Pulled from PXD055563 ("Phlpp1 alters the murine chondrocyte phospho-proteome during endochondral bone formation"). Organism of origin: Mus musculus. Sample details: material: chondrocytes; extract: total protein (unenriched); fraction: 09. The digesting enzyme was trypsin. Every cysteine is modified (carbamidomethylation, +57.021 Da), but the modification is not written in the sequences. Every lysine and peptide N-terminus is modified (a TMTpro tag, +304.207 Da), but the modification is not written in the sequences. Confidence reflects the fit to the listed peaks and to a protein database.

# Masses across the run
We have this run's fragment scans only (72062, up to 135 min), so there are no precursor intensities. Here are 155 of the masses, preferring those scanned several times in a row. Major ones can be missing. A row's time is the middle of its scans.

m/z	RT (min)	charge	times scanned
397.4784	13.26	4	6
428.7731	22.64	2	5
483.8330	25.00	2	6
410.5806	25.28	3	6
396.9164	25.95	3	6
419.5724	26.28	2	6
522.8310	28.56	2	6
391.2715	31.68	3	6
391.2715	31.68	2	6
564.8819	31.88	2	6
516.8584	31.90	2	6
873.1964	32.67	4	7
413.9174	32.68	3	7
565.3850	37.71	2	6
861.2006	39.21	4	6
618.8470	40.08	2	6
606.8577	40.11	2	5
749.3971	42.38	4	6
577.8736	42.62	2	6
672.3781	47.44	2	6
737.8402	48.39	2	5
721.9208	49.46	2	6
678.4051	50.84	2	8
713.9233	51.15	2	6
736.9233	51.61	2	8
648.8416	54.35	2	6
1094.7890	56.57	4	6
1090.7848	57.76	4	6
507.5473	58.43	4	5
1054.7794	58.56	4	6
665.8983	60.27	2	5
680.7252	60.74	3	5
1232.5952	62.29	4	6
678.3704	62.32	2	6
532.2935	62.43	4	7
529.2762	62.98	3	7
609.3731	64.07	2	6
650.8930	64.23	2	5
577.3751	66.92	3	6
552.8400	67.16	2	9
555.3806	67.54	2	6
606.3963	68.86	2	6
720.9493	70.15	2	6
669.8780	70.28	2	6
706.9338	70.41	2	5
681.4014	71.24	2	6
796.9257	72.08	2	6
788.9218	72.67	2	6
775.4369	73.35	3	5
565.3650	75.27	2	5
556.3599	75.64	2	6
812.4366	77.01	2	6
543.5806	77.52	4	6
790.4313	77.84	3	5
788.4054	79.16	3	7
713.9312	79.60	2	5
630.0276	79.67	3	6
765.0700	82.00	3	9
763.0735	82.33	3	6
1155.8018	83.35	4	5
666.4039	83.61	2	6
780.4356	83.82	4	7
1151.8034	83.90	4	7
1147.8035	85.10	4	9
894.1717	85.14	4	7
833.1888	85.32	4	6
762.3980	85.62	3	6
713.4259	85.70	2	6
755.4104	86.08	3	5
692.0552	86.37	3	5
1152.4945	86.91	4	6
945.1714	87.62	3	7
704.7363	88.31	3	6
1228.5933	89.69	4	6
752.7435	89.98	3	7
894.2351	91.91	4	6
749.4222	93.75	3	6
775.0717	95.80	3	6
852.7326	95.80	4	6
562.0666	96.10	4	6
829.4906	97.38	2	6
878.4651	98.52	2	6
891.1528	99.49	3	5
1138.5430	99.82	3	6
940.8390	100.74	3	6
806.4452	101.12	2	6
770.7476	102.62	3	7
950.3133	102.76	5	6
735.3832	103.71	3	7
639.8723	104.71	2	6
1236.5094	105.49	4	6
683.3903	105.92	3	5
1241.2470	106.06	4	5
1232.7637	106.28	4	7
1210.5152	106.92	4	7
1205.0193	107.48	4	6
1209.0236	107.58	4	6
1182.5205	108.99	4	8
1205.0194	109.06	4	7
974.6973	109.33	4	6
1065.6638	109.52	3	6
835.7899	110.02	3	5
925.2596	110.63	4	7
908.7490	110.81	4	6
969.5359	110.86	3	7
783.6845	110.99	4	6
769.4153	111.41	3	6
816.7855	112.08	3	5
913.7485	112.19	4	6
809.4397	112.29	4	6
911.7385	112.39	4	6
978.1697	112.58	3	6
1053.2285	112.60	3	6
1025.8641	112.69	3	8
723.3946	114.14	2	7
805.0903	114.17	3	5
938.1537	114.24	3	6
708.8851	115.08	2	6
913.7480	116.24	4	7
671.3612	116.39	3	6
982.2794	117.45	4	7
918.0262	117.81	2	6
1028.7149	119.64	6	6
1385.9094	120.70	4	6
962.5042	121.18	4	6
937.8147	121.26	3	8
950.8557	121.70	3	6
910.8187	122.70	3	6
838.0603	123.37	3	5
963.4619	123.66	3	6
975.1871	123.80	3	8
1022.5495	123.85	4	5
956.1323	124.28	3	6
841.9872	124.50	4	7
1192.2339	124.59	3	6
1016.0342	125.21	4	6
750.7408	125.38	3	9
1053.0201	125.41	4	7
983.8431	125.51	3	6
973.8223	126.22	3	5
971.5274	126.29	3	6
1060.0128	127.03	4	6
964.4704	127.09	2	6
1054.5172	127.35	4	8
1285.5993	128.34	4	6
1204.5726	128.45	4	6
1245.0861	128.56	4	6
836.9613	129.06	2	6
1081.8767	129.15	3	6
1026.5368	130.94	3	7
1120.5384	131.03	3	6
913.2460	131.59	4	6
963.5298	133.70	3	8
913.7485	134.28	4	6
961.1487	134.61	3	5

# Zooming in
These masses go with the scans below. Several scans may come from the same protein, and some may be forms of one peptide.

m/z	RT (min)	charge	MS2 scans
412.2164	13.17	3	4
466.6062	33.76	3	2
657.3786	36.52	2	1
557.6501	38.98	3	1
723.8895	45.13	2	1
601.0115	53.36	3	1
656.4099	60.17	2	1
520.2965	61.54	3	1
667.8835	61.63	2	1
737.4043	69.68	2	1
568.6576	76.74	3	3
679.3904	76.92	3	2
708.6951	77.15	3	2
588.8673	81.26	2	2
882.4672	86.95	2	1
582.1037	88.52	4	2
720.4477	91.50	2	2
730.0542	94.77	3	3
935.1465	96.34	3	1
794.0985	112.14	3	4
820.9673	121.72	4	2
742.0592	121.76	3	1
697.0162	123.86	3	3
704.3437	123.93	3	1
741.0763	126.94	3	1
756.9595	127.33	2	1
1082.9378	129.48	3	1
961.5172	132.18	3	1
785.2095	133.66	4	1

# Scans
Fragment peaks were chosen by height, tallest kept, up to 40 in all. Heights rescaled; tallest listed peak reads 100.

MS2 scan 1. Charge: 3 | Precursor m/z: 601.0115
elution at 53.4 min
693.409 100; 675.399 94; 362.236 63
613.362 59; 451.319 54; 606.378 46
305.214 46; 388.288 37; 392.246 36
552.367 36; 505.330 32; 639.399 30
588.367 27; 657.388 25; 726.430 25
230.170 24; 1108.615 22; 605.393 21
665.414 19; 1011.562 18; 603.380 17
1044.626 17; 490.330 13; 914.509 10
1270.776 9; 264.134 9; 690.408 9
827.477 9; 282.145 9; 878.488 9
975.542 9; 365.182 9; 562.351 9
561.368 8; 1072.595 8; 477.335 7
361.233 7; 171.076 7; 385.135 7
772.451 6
Matched peaks: 264.134 = internal SPP-H2O | 282.145 = internal SPP | 305.214 = whole tag | 392.246 = b1 | 451.319 = y1 | 477.335 = a2 | 505.330 = b2 | 552.367 = y2 | 588.367 = b3-H2O | 606.378 = b3 | 639.399 = y3 | 665.414 = a4 | 675.399 = b4-H2O | 693.409 = b4 | 726.430 = y4 | 772.451 = b5-H2O | 827.477 = y5 | 914.509 = y6 | 1011.562 = y7 | 1108.615 = y8
Candidate: SITSPPSTSSTK (confident)

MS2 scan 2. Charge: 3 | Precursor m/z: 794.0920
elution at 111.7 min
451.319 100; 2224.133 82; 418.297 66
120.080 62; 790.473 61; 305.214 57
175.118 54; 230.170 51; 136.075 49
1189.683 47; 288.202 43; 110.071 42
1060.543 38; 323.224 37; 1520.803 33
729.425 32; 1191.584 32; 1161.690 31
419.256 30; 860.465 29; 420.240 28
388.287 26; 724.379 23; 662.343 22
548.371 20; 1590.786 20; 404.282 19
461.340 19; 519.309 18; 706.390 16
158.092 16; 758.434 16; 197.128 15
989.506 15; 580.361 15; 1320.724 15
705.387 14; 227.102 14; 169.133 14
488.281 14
Matched peaks: 158.092 = y1-NH3 | 175.118 = y1 | 288.202 = y2 | 305.214 = whole tag | 488.281 = y4 | 729.425 = y6 | 790.473 = b4 | 860.465 = y7 | 989.506 = y8 | 1060.543 = y9 | 1161.690 = a8 | 1189.683 = b8 | 1191.584 = y10 | 1320.724 = b9 | 1520.803 = b11 | 1590.786 = y14
Candidate: RLTDLASQMAEMQLAELR (confident)

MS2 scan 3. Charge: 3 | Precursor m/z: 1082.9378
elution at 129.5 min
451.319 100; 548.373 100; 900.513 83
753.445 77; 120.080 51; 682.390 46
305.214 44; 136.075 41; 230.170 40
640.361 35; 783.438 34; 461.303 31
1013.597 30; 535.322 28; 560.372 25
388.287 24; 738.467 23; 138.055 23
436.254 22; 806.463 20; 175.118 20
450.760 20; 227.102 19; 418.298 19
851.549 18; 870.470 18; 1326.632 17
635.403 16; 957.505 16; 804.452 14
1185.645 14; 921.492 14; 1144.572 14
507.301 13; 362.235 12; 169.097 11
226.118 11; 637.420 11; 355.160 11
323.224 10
Matched peaks: 120.080 = imm F | 136.075 = imm Y | 169.097 = internal PA | 226.118 = internal GPA | 305.214 = whole tag | 451.319 = y1 | 637.420 = y3 | 640.361 = b3 | 738.467 = y4 | 753.445 = b4 | 851.549 = y5 | 900.513 = b5 | 1013.597 = b6 | 1185.645 = b8
Candidate: TYALFIGDTVLVDEDGPATILTSVK (fairly confident)

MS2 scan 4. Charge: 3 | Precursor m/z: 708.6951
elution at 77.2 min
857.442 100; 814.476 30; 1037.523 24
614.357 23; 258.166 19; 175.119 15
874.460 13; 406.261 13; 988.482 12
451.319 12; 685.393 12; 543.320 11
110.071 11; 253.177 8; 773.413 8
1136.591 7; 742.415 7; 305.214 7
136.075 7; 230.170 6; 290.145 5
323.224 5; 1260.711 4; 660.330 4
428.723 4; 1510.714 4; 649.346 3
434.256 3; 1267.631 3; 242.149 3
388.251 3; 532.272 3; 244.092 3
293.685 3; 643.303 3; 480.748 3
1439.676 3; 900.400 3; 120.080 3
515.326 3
Matched peaks: 110.071 = imm H | 136.075 = imm Y | 175.119 = y1 | 242.149 = internal LQ | 244.092 = internal AGD | 290.145 = y2 | 305.214 = whole tag | 406.261 = b1 | 515.326 = a2 | 532.272 = y4 | 543.320 = b2 | 614.357 = b3 | 643.303 = y5-NH3 | 660.330 = y5 | 685.393 = b4 | 742.415 = b5 | 773.413 = y6 | 857.442 = b6 | 874.460 = y7 | 988.482 = b7 | 1037.523 = y8 | 1136.591 = y9 | 1267.631 = y10 | 1439.676 = y12 | 1510.714 = y13
Candidate: THAAGDMVYTLQLEDR (confident)

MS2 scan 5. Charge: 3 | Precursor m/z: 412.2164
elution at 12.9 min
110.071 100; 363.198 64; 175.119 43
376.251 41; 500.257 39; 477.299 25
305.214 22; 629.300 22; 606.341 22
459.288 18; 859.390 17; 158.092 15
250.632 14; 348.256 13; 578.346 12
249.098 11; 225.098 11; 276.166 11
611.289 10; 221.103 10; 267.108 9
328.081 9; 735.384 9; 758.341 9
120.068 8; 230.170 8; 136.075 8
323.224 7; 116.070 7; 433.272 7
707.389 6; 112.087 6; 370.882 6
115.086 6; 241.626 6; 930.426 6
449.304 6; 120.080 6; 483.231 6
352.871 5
Matched peaks: 110.071 = imm H | 112.087 = imm R-NH3 | 158.092 = y1-NH3 | 175.119 = y1 | 225.098 = internal HS | 241.626 = y4-H2O++ | 249.098 = internal EH-H2O | 250.632 = y4++ | 267.108 = internal EH | 276.166 = y2 | 305.214 = whole tag | 348.256 = a1 | 363.198 = y3 | 376.251 = b1 | 449.304 = a2 | 459.288 = b2-H2O | 477.299 = b2 | 483.231 = y4-NH3 | 500.257 = y4 | 578.346 = a3 | 606.341 = b3 | 611.289 = y5-H2O | 629.300 = y5 | 707.389 = a4 | 735.384 = b4 | 758.341 = y6 | 859.390 = y7
Candidate: ATEEHSTR (confident)

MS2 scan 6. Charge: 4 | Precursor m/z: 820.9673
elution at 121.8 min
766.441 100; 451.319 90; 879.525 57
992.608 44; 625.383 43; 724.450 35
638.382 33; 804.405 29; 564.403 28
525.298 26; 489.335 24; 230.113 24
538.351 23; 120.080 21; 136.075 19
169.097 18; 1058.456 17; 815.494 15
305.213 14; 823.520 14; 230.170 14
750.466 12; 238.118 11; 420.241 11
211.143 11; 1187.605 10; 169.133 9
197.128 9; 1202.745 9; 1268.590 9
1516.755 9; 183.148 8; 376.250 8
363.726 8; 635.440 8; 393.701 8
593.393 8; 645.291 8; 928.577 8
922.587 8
Matched peaks: 136.075 = imm Y | 169.133 = internal PV-CO | 183.148 = internal LP-CO | 197.128 = internal PV | 211.143 = internal LP | 305.213 = whole tag | 451.319 = y1 | 525.298 = b2 | 538.351 = y2 | 625.383 = y3 | 638.382 = b3 | 724.450 = y4 | 766.441 = b4 | 823.520 = y5 | 879.525 = b5 | 922.587 = y6 | 992.608 = b6 | 1202.745 = b8
Candidate: YGIQILPLPVMGGQSQASDVVVVSSK (fairly confident)

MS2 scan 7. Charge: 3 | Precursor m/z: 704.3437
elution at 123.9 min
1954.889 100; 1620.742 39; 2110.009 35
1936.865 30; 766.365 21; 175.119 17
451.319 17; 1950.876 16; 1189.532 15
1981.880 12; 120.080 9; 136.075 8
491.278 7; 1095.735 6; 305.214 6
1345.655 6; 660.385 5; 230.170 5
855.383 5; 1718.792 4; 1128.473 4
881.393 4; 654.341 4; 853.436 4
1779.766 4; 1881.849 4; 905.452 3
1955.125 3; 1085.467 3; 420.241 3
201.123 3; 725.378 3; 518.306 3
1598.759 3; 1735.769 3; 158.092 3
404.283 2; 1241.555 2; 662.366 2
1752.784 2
Matched peaks: 120.080 = imm F | 136.075 = imm Y | 158.092 = y1-NH3 | 175.119 = y1 | 305.214 = whole tag | 491.278 = b2 | 654.341 = b3 | 725.378 = b4 | 766.365 = y6 | 853.436 = b5 | 881.393 = y7 | 1128.473 = y9-NH3 | 1241.555 = y10-NH3 | 1345.655 = b9 | 1620.742 = y13 | 1718.792 = b12 | 1735.769 = y14
Candidate: ADYAQLLEDMQNAFR with a sodium ion in place of a proton (+21.982 Da); the site is not settled (fairly confident)

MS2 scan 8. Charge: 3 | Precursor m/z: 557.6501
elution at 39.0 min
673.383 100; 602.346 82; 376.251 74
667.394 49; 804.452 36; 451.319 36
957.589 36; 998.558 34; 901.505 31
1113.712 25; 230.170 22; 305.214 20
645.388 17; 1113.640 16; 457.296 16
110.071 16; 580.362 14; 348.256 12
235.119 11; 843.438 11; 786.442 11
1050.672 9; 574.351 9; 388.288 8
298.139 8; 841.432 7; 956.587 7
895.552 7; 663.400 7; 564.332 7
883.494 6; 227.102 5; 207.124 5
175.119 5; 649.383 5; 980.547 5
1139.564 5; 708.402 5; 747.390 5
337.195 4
Matched peaks: 110.071 = imm H | 207.124 = internal PH-CO | 227.102 = internal PE | 235.119 = internal PH | 298.139 = internal PEA | 305.214 = whole tag | 348.256 = a1 | 376.251 = b1 | 451.319 = y1 | 574.351 = a3 | 580.362 = y2 | 602.346 = b3 | 645.388 = a4 | 649.383 = y3-H2O | 667.394 = y3 | 673.383 = b4 | 786.442 = y4-H2O | 804.452 = y4 | 883.494 = y5-H2O | 901.505 = y5 | 980.547 = y6-H2O | 998.558 = y6
Candidate: APEAPPHSEK (confident)

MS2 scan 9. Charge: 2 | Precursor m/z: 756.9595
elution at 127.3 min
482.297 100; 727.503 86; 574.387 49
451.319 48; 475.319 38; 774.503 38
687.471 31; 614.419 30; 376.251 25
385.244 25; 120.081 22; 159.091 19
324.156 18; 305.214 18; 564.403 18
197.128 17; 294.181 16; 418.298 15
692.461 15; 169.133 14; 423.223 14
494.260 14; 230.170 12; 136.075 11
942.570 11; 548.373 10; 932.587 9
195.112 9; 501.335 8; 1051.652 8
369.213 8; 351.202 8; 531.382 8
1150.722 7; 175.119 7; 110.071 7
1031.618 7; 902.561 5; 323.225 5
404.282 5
Matched peaks: 159.091 = imm W | 169.133 = internal PV-CO | 195.112 = internal PP | 197.128 = internal PV | 294.181 = internal PPV | 305.214 = whole tag | 351.202 = internal PPVG | 376.251 = b1 | 385.244 = y4 | 475.319 = b2 | 482.297 = y5 | 574.387 = b3 | 687.471 = b4 | 774.503 = b5 | 942.570 = b6-H2O | 1031.618 = b7
Candidate: AVVLSWAPPVGL (confident)

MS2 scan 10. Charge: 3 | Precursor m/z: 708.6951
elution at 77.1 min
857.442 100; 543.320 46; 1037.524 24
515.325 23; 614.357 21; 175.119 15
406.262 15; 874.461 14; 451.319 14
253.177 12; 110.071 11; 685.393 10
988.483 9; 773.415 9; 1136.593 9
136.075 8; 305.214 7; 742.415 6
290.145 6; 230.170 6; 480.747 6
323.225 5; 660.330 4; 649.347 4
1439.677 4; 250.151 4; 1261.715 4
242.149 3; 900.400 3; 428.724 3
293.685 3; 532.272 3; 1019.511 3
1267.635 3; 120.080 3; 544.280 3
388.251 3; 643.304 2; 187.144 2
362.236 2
The same precursor as scan 4 and at about the same time. The peaks in common include that scan's y4, y5, y6, y7, y8, y9, y10 and y12.
Matched peaks: 110.071 = imm H | 136.075 = imm Y | 175.119 = y1 | 242.149 = internal LQ | 290.145 = y2 | 305.214 = whole tag | 406.262 = b1 | 515.325 = a2 | 532.272 = y4 | 543.320 = b2 | 544.280 = b8++ | 614.357 = b3 | 643.304 = y5-NH3 | 660.330 = y5 | 685.393 = b4 | 742.415 = b5 | 773.415 = y6 | 857.442 = b6 | 874.461 = y7 | 988.483 = b7 | 1019.511 = y8-H2O | 1037.524 = y8 | 1136.593 = y9 | 1267.635 = y10 | 1439.677 = y12
Candidate: THAAGDMVYTLQLEDR (confident)

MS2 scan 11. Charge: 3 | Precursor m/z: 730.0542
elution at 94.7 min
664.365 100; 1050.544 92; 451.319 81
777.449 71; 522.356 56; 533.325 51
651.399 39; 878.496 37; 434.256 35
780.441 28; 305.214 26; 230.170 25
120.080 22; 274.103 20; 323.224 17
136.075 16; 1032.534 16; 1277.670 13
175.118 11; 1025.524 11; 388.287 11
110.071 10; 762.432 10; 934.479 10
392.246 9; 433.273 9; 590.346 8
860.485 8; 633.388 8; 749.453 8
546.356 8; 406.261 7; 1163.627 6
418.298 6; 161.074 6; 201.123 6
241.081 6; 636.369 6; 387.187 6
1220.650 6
Matched peaks: 274.103 = internal TGD | 305.214 = whole tag | 387.187 = internal LTGD | 406.261 = a1 | 434.256 = b1 | 451.319 = y1 | 522.356 = y2 | 533.325 = b2 | 633.388 = y3-H2O | 636.369 = a3 | 651.399 = y3 | 664.365 = b3 | 749.453 = a4 | 762.432 = y4-H2O | 777.449 = b4 | 780.441 = y4 | 860.485 = b5-H2O | 878.496 = b5 | 1025.524 = y7 | 1032.534 = b7-H2O | 1050.544 = b7 | 1163.627 = b8 | 1220.650 = b9 | 1277.670 = b10
Candidate: EVMLTGDLGGMEEAK (confident)

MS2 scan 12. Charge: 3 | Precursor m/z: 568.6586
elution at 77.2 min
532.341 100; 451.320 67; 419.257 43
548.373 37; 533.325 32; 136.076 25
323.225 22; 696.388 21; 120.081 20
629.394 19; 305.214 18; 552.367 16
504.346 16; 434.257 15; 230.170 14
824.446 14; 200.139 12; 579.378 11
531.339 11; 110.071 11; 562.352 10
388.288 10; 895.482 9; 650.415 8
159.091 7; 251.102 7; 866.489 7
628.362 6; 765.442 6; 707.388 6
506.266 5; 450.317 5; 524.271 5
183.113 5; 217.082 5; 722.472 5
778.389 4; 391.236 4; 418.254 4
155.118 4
Matched peaks: 120.081 = imm F | 136.076 = imm Y | 305.214 = whole tag | 434.257 = b1 | 451.320 = y1 | 533.325 = b2 | 548.373 = y2 | 696.388 = b3 | 824.446 = b4 | 895.482 = b5
Candidate: EVYQAFNPK (confident)

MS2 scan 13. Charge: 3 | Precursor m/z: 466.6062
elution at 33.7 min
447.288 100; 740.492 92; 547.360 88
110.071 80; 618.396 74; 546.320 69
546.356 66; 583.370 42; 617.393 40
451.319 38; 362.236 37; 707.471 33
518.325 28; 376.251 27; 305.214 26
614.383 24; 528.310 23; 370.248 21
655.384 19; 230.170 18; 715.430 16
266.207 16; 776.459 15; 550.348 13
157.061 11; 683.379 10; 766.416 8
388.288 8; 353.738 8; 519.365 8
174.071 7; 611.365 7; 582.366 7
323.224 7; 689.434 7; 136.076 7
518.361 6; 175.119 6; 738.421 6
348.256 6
Matched peaks: 110.071 = imm H | 136.076 = imm Y | 305.214 = whole tag | 362.236 = b1 | 451.319 = y1 | 518.325 = a3 | 528.310 = b3-H2O | 546.320 = b3 | 614.383 = y2 | 655.384 = a4 | 683.379 = b4 | 715.430 = y3 | 766.416 = b5-H2O
Candidate: GPSHTYK (confident)

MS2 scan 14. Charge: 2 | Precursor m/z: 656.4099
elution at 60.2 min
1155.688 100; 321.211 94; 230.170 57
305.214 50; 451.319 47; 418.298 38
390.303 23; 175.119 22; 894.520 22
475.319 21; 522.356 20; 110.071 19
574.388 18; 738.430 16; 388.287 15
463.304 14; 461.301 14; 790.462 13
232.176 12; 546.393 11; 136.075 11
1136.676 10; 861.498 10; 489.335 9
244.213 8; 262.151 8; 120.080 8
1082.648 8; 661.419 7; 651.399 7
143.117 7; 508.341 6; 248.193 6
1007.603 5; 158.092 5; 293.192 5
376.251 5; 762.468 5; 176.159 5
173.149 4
Matched peaks: 305.214 = whole tag | 390.303 = a1 | 418.298 = b1 | 451.319 = y1 | 475.319 = b2 | 522.356 = y2 | 651.399 = y3 | 661.419 = b4 | 762.468 = a5 | 790.462 = b5 | 861.498 = b6 | 894.520 = y6
Candidate: IGSVEAK (leaning); IGVSEAK (doubtful)
Two adjacent residues could be the other way round.

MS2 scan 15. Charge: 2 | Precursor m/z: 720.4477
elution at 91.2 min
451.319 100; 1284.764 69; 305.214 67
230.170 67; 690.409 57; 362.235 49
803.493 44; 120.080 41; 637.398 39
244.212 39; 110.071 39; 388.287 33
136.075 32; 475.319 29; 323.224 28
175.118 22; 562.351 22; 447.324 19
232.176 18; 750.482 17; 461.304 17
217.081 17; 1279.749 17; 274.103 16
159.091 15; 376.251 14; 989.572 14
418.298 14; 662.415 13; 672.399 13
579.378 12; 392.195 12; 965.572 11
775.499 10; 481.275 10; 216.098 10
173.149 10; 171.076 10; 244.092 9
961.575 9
Matched peaks: 159.091 = imm W | 305.214 = whole tag | 362.235 = b1 | 447.324 = a2 | 451.319 = y1 | 475.319 = b2 | 562.351 = b3 | 637.398 = y2 | 662.415 = a4 | 672.399 = b4-H2O | 690.409 = b4 | 750.482 = y3 | 775.499 = a5 | 803.493 = b5 | 961.575 = a6 | 965.572 = y5 | 989.572 = b6
Candidate: GISQLWK (confident)

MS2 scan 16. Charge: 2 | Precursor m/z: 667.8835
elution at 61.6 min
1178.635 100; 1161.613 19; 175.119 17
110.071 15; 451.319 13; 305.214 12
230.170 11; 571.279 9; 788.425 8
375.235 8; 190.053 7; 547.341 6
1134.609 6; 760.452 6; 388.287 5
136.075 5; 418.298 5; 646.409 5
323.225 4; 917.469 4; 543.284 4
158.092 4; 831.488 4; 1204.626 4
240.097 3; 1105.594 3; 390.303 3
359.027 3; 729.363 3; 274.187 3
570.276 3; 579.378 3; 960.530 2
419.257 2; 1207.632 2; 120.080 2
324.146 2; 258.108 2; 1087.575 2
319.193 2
Matched peaks: 158.092 = y1-NH3 | 175.119 = y1 | 274.187 = y2 | 305.214 = whole tag | 375.235 = y3 | 390.303 = a1 | 418.298 = b1 | 547.341 = b2 | 646.409 = b3 | 760.452 = b4 | 788.425 = y7 | 831.488 = b5 | 917.469 = y8 | 960.530 = b6
Candidate: LEVNAETVR (confident)

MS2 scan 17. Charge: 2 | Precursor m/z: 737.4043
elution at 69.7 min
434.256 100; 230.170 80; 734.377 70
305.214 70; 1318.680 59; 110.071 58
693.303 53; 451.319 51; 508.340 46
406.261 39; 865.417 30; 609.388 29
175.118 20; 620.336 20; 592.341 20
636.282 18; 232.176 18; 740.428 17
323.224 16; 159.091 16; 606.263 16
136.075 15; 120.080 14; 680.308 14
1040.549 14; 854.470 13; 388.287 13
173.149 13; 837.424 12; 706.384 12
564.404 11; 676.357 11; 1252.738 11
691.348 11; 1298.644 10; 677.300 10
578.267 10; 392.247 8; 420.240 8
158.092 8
Matched peaks: 159.091 = imm W | 305.214 = whole tag | 406.261 = a1 | 434.256 = b1 | 451.319 = y1 | 508.340 = y2 | 592.341 = a2 | 609.388 = y3 | 620.336 = b2 | 706.384 = a3 | 734.377 = b3 | 740.428 = y4 | 837.424 = a4 | 854.470 = y5 | 865.417 = b4 | 1040.549 = y6
Candidate: EWNMTGK (confident)

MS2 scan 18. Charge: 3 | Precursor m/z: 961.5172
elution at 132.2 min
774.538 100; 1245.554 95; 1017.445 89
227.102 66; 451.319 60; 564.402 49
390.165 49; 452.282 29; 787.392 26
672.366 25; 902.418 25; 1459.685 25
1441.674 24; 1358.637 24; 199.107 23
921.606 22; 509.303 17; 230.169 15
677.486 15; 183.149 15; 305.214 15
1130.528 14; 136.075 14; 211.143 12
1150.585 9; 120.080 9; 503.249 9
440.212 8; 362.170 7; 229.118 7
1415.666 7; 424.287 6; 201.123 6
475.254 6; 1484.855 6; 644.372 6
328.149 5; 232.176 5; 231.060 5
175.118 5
Matched peaks: 120.080 = imm F | 136.075 = imm Y | 183.149 = internal PL-CO | 199.107 = internal TP | 201.123 = internal DL-CO | 211.143 = internal PL | 227.102 = internal PE | 229.118 = internal DL | 231.060 = internal DD | 305.214 = whole tag | 328.149 = internal TPE | 390.165 = internal PEY | 424.287 = a1 | 451.319 = y1 | 452.282 = b1 | 503.249 = internal PEYL | 509.303 = b2 | 564.402 = y2 | 644.372 = a3 | 672.366 = b3 | 677.486 = y3 | 774.538 = y4 | 787.392 = b4 | 902.418 = b5 | 921.606 = y5 | 1017.445 = b6 | 1130.528 = b7 | 1245.554 = b8 | 1358.637 = b9 | 1441.674 = b10-H2O | 1459.685 = b10
Candidate: FGYDDDLDLTPEYLFPLLK (confident)

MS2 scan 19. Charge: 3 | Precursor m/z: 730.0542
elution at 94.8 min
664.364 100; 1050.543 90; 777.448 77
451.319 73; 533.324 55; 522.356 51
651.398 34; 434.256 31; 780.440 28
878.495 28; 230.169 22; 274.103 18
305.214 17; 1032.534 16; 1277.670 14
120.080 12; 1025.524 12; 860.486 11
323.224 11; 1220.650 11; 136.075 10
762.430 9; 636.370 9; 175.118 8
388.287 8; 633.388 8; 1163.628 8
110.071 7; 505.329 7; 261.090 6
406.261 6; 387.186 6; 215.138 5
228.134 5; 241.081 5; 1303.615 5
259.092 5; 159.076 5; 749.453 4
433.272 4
Same precursor as scan 11 and at about the same time. Shared peaks include that scan's b8, b9, b10, y1, y2, y3, y4 and y7.
Matched peaks: 159.076 = internal TG | 215.138 = internal LT | 228.134 = internal LGG | 241.081 = internal EE-H2O | 259.092 = internal EE | 261.090 = internal ME | 274.103 = internal TGD | 305.214 = whole tag | 387.186 = internal LTGD | 406.261 = a1 | 434.256 = b1 | 451.319 = y1 | 505.329 = a2 | 522.356 = y2 | 533.324 = b2 | 633.388 = y3-H2O | 636.370 = a3 | 651.398 = y3 | 664.364 = b3 | 749.453 = a4 | 762.430 = y4-H2O | 777.448 = b4 | 780.440 = y4 | 860.486 = b5-H2O | 878.495 = b5 | 1025.524 = y7 | 1032.534 = b7-H2O | 1050.543 = b7 | 1163.628 = b8 | 1220.650 = b9 | 1277.670 = b10
Candidate: EVMLTGDLGGMEEAK (confident)

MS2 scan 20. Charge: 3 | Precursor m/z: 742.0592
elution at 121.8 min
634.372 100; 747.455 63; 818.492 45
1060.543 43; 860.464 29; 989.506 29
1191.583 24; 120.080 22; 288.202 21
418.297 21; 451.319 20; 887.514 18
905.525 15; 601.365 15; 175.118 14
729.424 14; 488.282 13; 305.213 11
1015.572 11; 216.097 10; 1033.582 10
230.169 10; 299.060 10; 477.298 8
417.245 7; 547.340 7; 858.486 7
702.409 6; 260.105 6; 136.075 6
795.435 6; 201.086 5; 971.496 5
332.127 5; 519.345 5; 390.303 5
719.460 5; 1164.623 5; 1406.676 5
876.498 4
Against scan 2, the neutral mass is about 156.10 Da lighter. Shared peaks include that scan's y1, y2, y4, y6, y7, y8, y9 and y10. Moved by the same mass: that scan's b4 to 634.372 (b3 here), b8 to 1033.582 (b7 here), b9 to 1164.623 (b8 here).
Matched peaks: 175.118 = y1 | 201.086 = internal AE | 216.097 = internal SQ | 260.105 = internal QM | 288.202 = y2 | 305.213 = whole tag | 332.127 = internal MAE | 390.303 = a1 | 417.245 = y3 | 418.297 = b1 | 488.282 = y4 | 519.345 = b2 | 601.365 = y5 | 634.372 = b3 | 719.460 = a4 | 729.424 = y6 | 747.455 = b4 | 818.492 = b5 | 860.464 = y7 | 887.514 = b6-H2O | 905.525 = b6 | 971.496 = y8-H2O | 989.506 = y8 | 1015.572 = b7-H2O | 1033.582 = b7 | 1060.543 = y9 | 1164.623 = b8 | 1191.583 = y10 | 1406.676 = y12
Candidate: LTDLASQMAEMQLAELR (confident)

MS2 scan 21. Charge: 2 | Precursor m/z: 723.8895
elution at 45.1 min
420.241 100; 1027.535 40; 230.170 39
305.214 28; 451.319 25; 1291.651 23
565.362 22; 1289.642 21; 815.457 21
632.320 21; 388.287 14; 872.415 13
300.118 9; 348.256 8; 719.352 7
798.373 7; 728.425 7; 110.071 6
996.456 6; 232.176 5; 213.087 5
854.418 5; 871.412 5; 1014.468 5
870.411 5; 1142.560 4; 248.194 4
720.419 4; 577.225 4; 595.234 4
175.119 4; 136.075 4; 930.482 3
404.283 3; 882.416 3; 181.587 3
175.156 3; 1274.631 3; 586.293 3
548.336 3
Matched peaks: 136.075 = imm Y | 213.087 = internal PD | 300.118 = internal PDS | 305.214 = whole tag | 420.241 = b1 | 451.319 = y1 | 548.336 = y2-NH3 | 565.362 = y2 | 577.225 = internal PDSYN | 632.320 = b3 | 719.352 = b4 | 728.425 = y3 | 815.457 = y4 | 854.418 = a5 | 882.416 = b5 | 930.482 = y5 | 996.456 = b6 | 1027.535 = y6
Candidate: DPDSYNK (confident)

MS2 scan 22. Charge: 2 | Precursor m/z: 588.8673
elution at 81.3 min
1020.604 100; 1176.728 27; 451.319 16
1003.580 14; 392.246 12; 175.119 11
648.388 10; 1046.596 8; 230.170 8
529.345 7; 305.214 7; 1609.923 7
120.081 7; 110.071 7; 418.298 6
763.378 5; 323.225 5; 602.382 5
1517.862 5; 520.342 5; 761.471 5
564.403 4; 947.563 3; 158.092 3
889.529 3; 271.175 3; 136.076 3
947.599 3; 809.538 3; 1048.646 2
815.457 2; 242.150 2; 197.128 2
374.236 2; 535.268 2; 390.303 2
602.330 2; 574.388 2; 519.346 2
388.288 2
Matched peaks: 158.092 = y1-NH3 | 175.119 = y1 | 271.175 = y2-NH3 | 305.214 = whole tag | 390.303 = a1 | 418.298 = b1 | 519.346 = b2 | 529.345 = y4 | 648.388 = b3 | 761.471 = b4 | 889.529 = b5 | 1176.728 = parent
Candidate: LTELQLR (confident)

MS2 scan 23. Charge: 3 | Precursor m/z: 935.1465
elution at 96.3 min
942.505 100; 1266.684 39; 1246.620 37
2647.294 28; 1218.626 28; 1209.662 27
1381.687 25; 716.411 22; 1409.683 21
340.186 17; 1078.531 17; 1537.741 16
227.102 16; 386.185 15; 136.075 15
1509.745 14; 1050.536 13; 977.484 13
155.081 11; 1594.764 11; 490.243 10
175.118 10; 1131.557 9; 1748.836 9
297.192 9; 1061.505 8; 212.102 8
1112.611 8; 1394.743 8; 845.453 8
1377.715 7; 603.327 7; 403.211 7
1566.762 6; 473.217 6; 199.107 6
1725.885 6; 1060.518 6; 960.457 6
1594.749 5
Matched peaks: 136.075 = imm Y | 155.081 = internal GP | 175.118 = y1 | 199.107 = internal TP | 212.102 = internal GPG | 227.102 = internal PE | 340.186 = internal IPE | 386.185 = y3-NH3 | 403.211 = y3 | 473.217 = y4-NH3 | 490.243 = y4 | 603.327 = y5 | 716.411 = y6 | 845.453 = y7 | 942.505 = y8 | 960.457 = b5-NH3 | 977.484 = b5 | 1050.536 = a6 | 1060.518 = b6-H2O | 1061.505 = b6-NH3 | 1078.531 = b6 | 1112.611 = y10 | 1209.662 = y11 | 1218.626 = a8 | 1246.620 = b8 | 1266.684 = y12 | 1377.715 = y13-NH3 | 1381.687 = a9 | 1394.743 = y13 | 1409.683 = b9 | 1509.745 = a10 | 1537.741 = b10 | 1566.762 = a11 | 1594.764 = b11 | 1725.885 = y16 | 1748.836 = b13
Candidate: EREEETPAYQGPGIPELLSPMR (confident)

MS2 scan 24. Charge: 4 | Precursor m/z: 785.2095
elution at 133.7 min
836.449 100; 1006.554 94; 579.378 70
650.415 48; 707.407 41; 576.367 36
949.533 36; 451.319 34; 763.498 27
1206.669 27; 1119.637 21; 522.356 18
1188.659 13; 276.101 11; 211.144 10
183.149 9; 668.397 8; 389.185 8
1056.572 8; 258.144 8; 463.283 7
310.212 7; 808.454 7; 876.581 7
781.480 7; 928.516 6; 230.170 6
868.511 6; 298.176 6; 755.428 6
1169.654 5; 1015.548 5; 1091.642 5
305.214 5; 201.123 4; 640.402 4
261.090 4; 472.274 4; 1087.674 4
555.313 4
Matched peaks: 183.149 = internal PI-CO | 201.123 = internal IS | 211.144 = internal PI | 258.144 = internal GIS | 261.090 = internal ME | 276.101 = internal M[Oxidation]Q | 298.176 = internal ISP | 305.214 = whole tag | 310.212 = internal PIV | 389.185 = internal IM[Oxidation]Q | 451.319 = y1 | 463.283 = b2 | 522.356 = y2 | 555.313 = internal PIVTSG | 576.367 = b3 | 579.378 = y3 | 650.415 = y4 | 707.407 = b4 | 763.498 = y5 | 808.454 = a5 | 836.449 = b5 | 876.581 = y6 | 949.533 = b6 | 1006.554 = b7 | 1087.674 = y8-CH4SO | 1091.642 = a8 | 1119.637 = b8 | 1188.659 = b9-H2O | 1206.669 = b9
Candidate: GTLMELGISPIVTSGLIM[Oxidation]QLLAGAK (confident)

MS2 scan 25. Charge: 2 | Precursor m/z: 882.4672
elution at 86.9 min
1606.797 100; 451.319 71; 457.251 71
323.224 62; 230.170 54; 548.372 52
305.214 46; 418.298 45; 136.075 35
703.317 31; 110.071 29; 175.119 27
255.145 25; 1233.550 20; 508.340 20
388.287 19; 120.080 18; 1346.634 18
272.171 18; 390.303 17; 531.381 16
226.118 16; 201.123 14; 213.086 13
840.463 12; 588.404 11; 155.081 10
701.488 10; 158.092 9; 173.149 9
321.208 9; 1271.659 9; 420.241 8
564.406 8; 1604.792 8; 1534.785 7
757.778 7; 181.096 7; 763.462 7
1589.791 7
Matched peaks: 158.092 = y1-NH3 | 175.119 = y1 | 255.145 = y2-NH3 | 272.171 = y2 | 305.214 = whole tag | 390.303 = a1 | 418.298 = b1 | 457.251 = y4 | 531.381 = b2 | 588.404 = b3 | 701.488 = b4 | 703.317 = y6 | 1233.550 = y12 | 1346.634 = y13
Candidate: LIGLTSGDMDANPR (confident)

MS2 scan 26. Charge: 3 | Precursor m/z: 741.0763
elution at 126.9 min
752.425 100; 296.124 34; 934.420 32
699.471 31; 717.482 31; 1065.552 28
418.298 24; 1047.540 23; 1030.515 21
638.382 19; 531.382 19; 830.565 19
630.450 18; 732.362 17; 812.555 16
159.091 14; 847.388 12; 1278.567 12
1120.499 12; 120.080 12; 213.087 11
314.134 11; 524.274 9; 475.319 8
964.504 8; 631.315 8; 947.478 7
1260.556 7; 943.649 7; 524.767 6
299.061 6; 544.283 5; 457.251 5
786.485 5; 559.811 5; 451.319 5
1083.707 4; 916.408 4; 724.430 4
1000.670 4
Matched peaks: 159.091 = imm W | 418.298 = b1 | 457.251 = y5 | 531.382 = b2 | 544.283 = y6 | 630.450 = b3 | 631.315 = y7 | 699.471 = b4-H2O | 717.482 = b4 | 732.362 = y8 | 812.555 = b5-H2O | 830.565 = b5 | 847.388 = y9 | 916.408 = y10-H2O | 934.420 = y10 | 943.649 = b6 | 1000.670 = b7 | 1083.707 = b8-H2O | 1120.499 = y11 | 1260.556 = y13-H2O | 1278.567 = y13
Candidate: LLVSLLGTWSDTSSGGPAR (confident)

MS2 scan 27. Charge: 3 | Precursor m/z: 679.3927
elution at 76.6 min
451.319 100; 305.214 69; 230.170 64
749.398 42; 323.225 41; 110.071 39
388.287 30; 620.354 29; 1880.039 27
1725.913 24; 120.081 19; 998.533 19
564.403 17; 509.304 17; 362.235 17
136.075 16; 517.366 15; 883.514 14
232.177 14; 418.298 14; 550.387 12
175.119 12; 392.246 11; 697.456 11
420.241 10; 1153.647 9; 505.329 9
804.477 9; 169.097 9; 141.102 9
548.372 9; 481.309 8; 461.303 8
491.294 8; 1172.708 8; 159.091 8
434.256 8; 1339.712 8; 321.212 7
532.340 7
Matched peaks: 120.081 = imm F | 159.091 = imm W | 305.214 = whole tag | 451.319 = y1 | 491.294 = b1 | 550.387 = y2 | 697.456 = y3 | 883.514 = y5 | 1153.647 = b4 | 1339.712 = b6
Candidate: WKDDGEFVK (confident)

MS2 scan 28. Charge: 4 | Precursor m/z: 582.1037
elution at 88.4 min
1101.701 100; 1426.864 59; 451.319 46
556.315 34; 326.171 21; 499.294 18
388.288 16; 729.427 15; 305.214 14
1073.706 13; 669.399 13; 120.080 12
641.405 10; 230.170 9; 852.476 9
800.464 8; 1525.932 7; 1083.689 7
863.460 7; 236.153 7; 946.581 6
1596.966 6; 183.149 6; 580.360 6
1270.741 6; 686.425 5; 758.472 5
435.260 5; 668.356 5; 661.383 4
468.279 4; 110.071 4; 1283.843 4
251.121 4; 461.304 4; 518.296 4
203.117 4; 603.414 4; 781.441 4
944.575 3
Matched peaks: 110.071 = imm H | 120.080 = imm F | 305.214 = whole tag | 326.171 = internal PLD | 451.319 = y1 | 499.294 = b2 | 556.315 = b3 | 603.414 = internal GLK | 641.405 = a4 | 669.399 = b4 | 729.427 = y3 | 758.472 = internal KPLD | 800.464 = y4 | 1073.706 = a5 | 1083.689 = b5-H2O | 1101.701 = b5 | 1426.864 = b8 | 1525.932 = b9 | 1596.966 = b10
Candidate: GHGLKPLDVAFMK (confident)

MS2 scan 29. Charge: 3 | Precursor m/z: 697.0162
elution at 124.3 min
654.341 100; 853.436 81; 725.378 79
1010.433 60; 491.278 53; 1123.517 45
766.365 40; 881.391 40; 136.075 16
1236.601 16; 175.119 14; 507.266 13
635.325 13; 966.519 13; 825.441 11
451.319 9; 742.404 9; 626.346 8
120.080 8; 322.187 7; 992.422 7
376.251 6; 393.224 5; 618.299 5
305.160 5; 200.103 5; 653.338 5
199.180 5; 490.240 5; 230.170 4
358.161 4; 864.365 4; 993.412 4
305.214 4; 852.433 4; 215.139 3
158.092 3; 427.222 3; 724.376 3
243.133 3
Against scan 7, this peptide measures about 21.98 Da lighter. Shared peaks include that scan's b2, b3, b4, b5, y1, y6 and y7.
Matched peaks: 120.080 = imm F | 136.075 = imm Y | 158.092 = y1-NH3 | 175.119 = y1 | 200.103 = internal AQ | 215.139 = internal LE-CO | 243.133 = internal LE | 305.160 = y2-NH3 | 305.214 = whole tag | 322.187 = y2 | 358.161 = internal LED | 376.251 = b1 | 393.224 = y3 | 490.240 = y4-NH3 | 491.278 = b2 | 507.266 = y4 | 618.299 = y5-NH3 | 626.346 = a3 | 635.325 = y5 | 654.341 = b3 | 725.378 = b4 | 766.365 = y6 | 825.441 = a5 | 853.436 = b5 | 864.365 = y7-NH3 | 881.391 = y7 | 966.519 = b6 | 992.422 = y8-H2O | 993.412 = y8-NH3 | 1010.433 = y8 | 1123.517 = y9 | 1236.601 = y10
Candidate: ADYAQLLEDMQNAFR (confident)

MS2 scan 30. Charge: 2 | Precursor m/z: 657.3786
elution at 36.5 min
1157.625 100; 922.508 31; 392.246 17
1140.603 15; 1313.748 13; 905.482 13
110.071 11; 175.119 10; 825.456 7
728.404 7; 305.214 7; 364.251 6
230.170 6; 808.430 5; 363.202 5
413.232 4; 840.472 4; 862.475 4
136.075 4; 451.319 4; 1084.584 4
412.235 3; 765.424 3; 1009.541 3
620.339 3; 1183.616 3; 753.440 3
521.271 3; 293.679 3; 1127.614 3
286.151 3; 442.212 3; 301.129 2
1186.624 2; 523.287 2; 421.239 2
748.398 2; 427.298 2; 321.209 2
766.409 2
Matched peaks: 175.119 = y1 | 286.151 = y2-NH3 | 305.214 = whole tag | 363.202 = internal PPPA | 364.251 = a1 | 392.246 = b1 | 413.232 = y8++ | 521.271 = internal PPPASA | 523.287 = internal PPASAV | 728.404 = y7 | 808.430 = y8-NH3 | 825.456 = y8 | 905.482 = y9-NH3 | 922.508 = y9 | 1313.748 = parent
Candidate: SPPPASAVQR (fairly confident)

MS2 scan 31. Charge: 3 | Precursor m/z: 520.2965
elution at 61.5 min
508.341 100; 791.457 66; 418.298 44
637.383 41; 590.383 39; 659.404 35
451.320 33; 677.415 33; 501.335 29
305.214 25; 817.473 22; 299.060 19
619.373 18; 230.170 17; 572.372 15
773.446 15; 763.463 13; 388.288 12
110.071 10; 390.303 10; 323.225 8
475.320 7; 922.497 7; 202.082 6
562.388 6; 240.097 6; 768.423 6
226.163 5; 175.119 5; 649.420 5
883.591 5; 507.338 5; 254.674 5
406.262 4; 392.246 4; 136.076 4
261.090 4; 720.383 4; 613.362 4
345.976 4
Matched peaks: 202.082 = internal SN | 226.163 = y1++ | 254.674 = y2++ | 261.090 = internal ME | 305.214 = whole tag | 390.303 = a1 | 418.298 = b1 | 451.320 = y1 | 501.335 = b2-H2O | 508.341 = y2 | 562.388 = a3 | 572.372 = b3-H2O | 590.383 = b3 | 619.373 = y3-H2O | 637.383 = y3 | 649.420 = a4 | 659.404 = b4-H2O | 677.415 = b4 | 763.463 = a5 | 768.423 = y4 | 773.446 = b5-H2O | 791.457 = b5 | 922.497 = b6
Candidate: LTASNMEGK (confident)

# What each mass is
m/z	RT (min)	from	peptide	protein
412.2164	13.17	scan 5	ATEEHSTR	Bclaf1
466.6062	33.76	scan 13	GPSHTYK	Fndc3b
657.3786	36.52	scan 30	SPPPASAVQR	Pom121
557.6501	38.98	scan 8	APEAPPHSEK	Spats2l
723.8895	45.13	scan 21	DPDSYNK	Tead1
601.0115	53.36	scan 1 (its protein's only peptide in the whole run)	SITSPPSTSSTK	Nfix (rests on one peptide)
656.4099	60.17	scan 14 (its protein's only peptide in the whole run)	IGSVEAK (uncertain)	Dpp10, if the peptide is right (rests on one peptide)
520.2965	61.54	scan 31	LTASNMEGK	Fndc3b
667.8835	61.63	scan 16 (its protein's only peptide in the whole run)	LEVNAETVR	Polr3a (rests on one peptide)
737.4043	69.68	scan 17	EWNMTGK	Spats2l
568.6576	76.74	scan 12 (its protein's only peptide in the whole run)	EVYQAFNPK	Hdac8 (rests on one peptide)
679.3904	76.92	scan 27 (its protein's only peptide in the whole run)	WKDDGEFVK	Raet1d (or a close relative) (rests on one peptide)
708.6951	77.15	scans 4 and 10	THAAGDMVYTLQLEDR	Fndc3b
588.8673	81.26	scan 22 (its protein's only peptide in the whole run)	LTELQLR	Tmed4 (or a close relative) (rests on one peptide)
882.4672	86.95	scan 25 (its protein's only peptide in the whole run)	LIGLTSGDMDANPR	Rbm27 (rests on one peptide)
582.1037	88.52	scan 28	GHGLKPLDVAFMK	Septin2
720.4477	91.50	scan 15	GISQLWK	Pom121
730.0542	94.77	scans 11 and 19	EVMLTGDLGGMEEAK	Fndc3b
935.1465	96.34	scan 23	EREEETPAYQGPGIPELLSPMR	Os9
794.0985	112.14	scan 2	RLTDLASQMAEMQLAELR	Spats2l
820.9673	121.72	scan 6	YGIQILPLPVMGGQSQASDVVVVSSK	Os9
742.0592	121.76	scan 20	LTDLASQMAEMQLAELR	Spats2l
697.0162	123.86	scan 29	ADYAQLLEDMQNAFR	Atp6v1a
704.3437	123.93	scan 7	ADYAQLLEDMQNAFR with a sodium ion in place of a proton (+21.982 Da) (unlocalised)	Atp6v1a
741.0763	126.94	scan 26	LLVSLLGTWSDTSSGGPAR	Sec61a1
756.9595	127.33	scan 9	AVVLSWAPPVGL	Fndc3b
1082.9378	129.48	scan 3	TYALFIGDTVLVDEDGPATILTSVK	Supt16h
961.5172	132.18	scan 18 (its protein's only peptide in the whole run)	FGYDDDLDLTPEYLFPLLK	Rhot1 (rests on one peptide)
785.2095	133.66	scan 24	GTLMELGISPIVTSGLIM[Oxidation]QLLAGAK	Sec61a1 (or a close relative)

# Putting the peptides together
- Scans 2, 8, 17 and 20: 4 peptides of SPATS2-like protein (Spats2l, Q91WJ7). These scans cover residues 58-64, 298-315 and 498-507 of its 558 residues.
- Scans 4, 9, 10, 11, 13, 19 and 31: 5 peptides of Fibronectin type III domain-containing protein 3B (Fndc3b, Q6NWW9). These scans cover residues 294-305, 551-559, 988-1003, 1013-1019 and 1157-1171 of its 1207 residues.
- Scans 6 and 23: 2 peptides of Protein OS-9 (Os9, Q8K2C7). These scans cover residues 41-66 and 85-106 of its 672 residues.
- Scans 15 and 30: 2 peptides of Nuclear envelope pore membrane protein POM 121 (Pom121, Q8K3Z9). These scans cover residues 159-168 and 396-402 of its 1200 residues.
- Scans 24 and 26: 2 peptides of Protein transport protein Sec61 subunit alpha isoform 1 (Sec61a1, P61620). These scans cover residues 74-98 and 316-334 of its 476 residues. 1 of the peptides could also come from a close relative.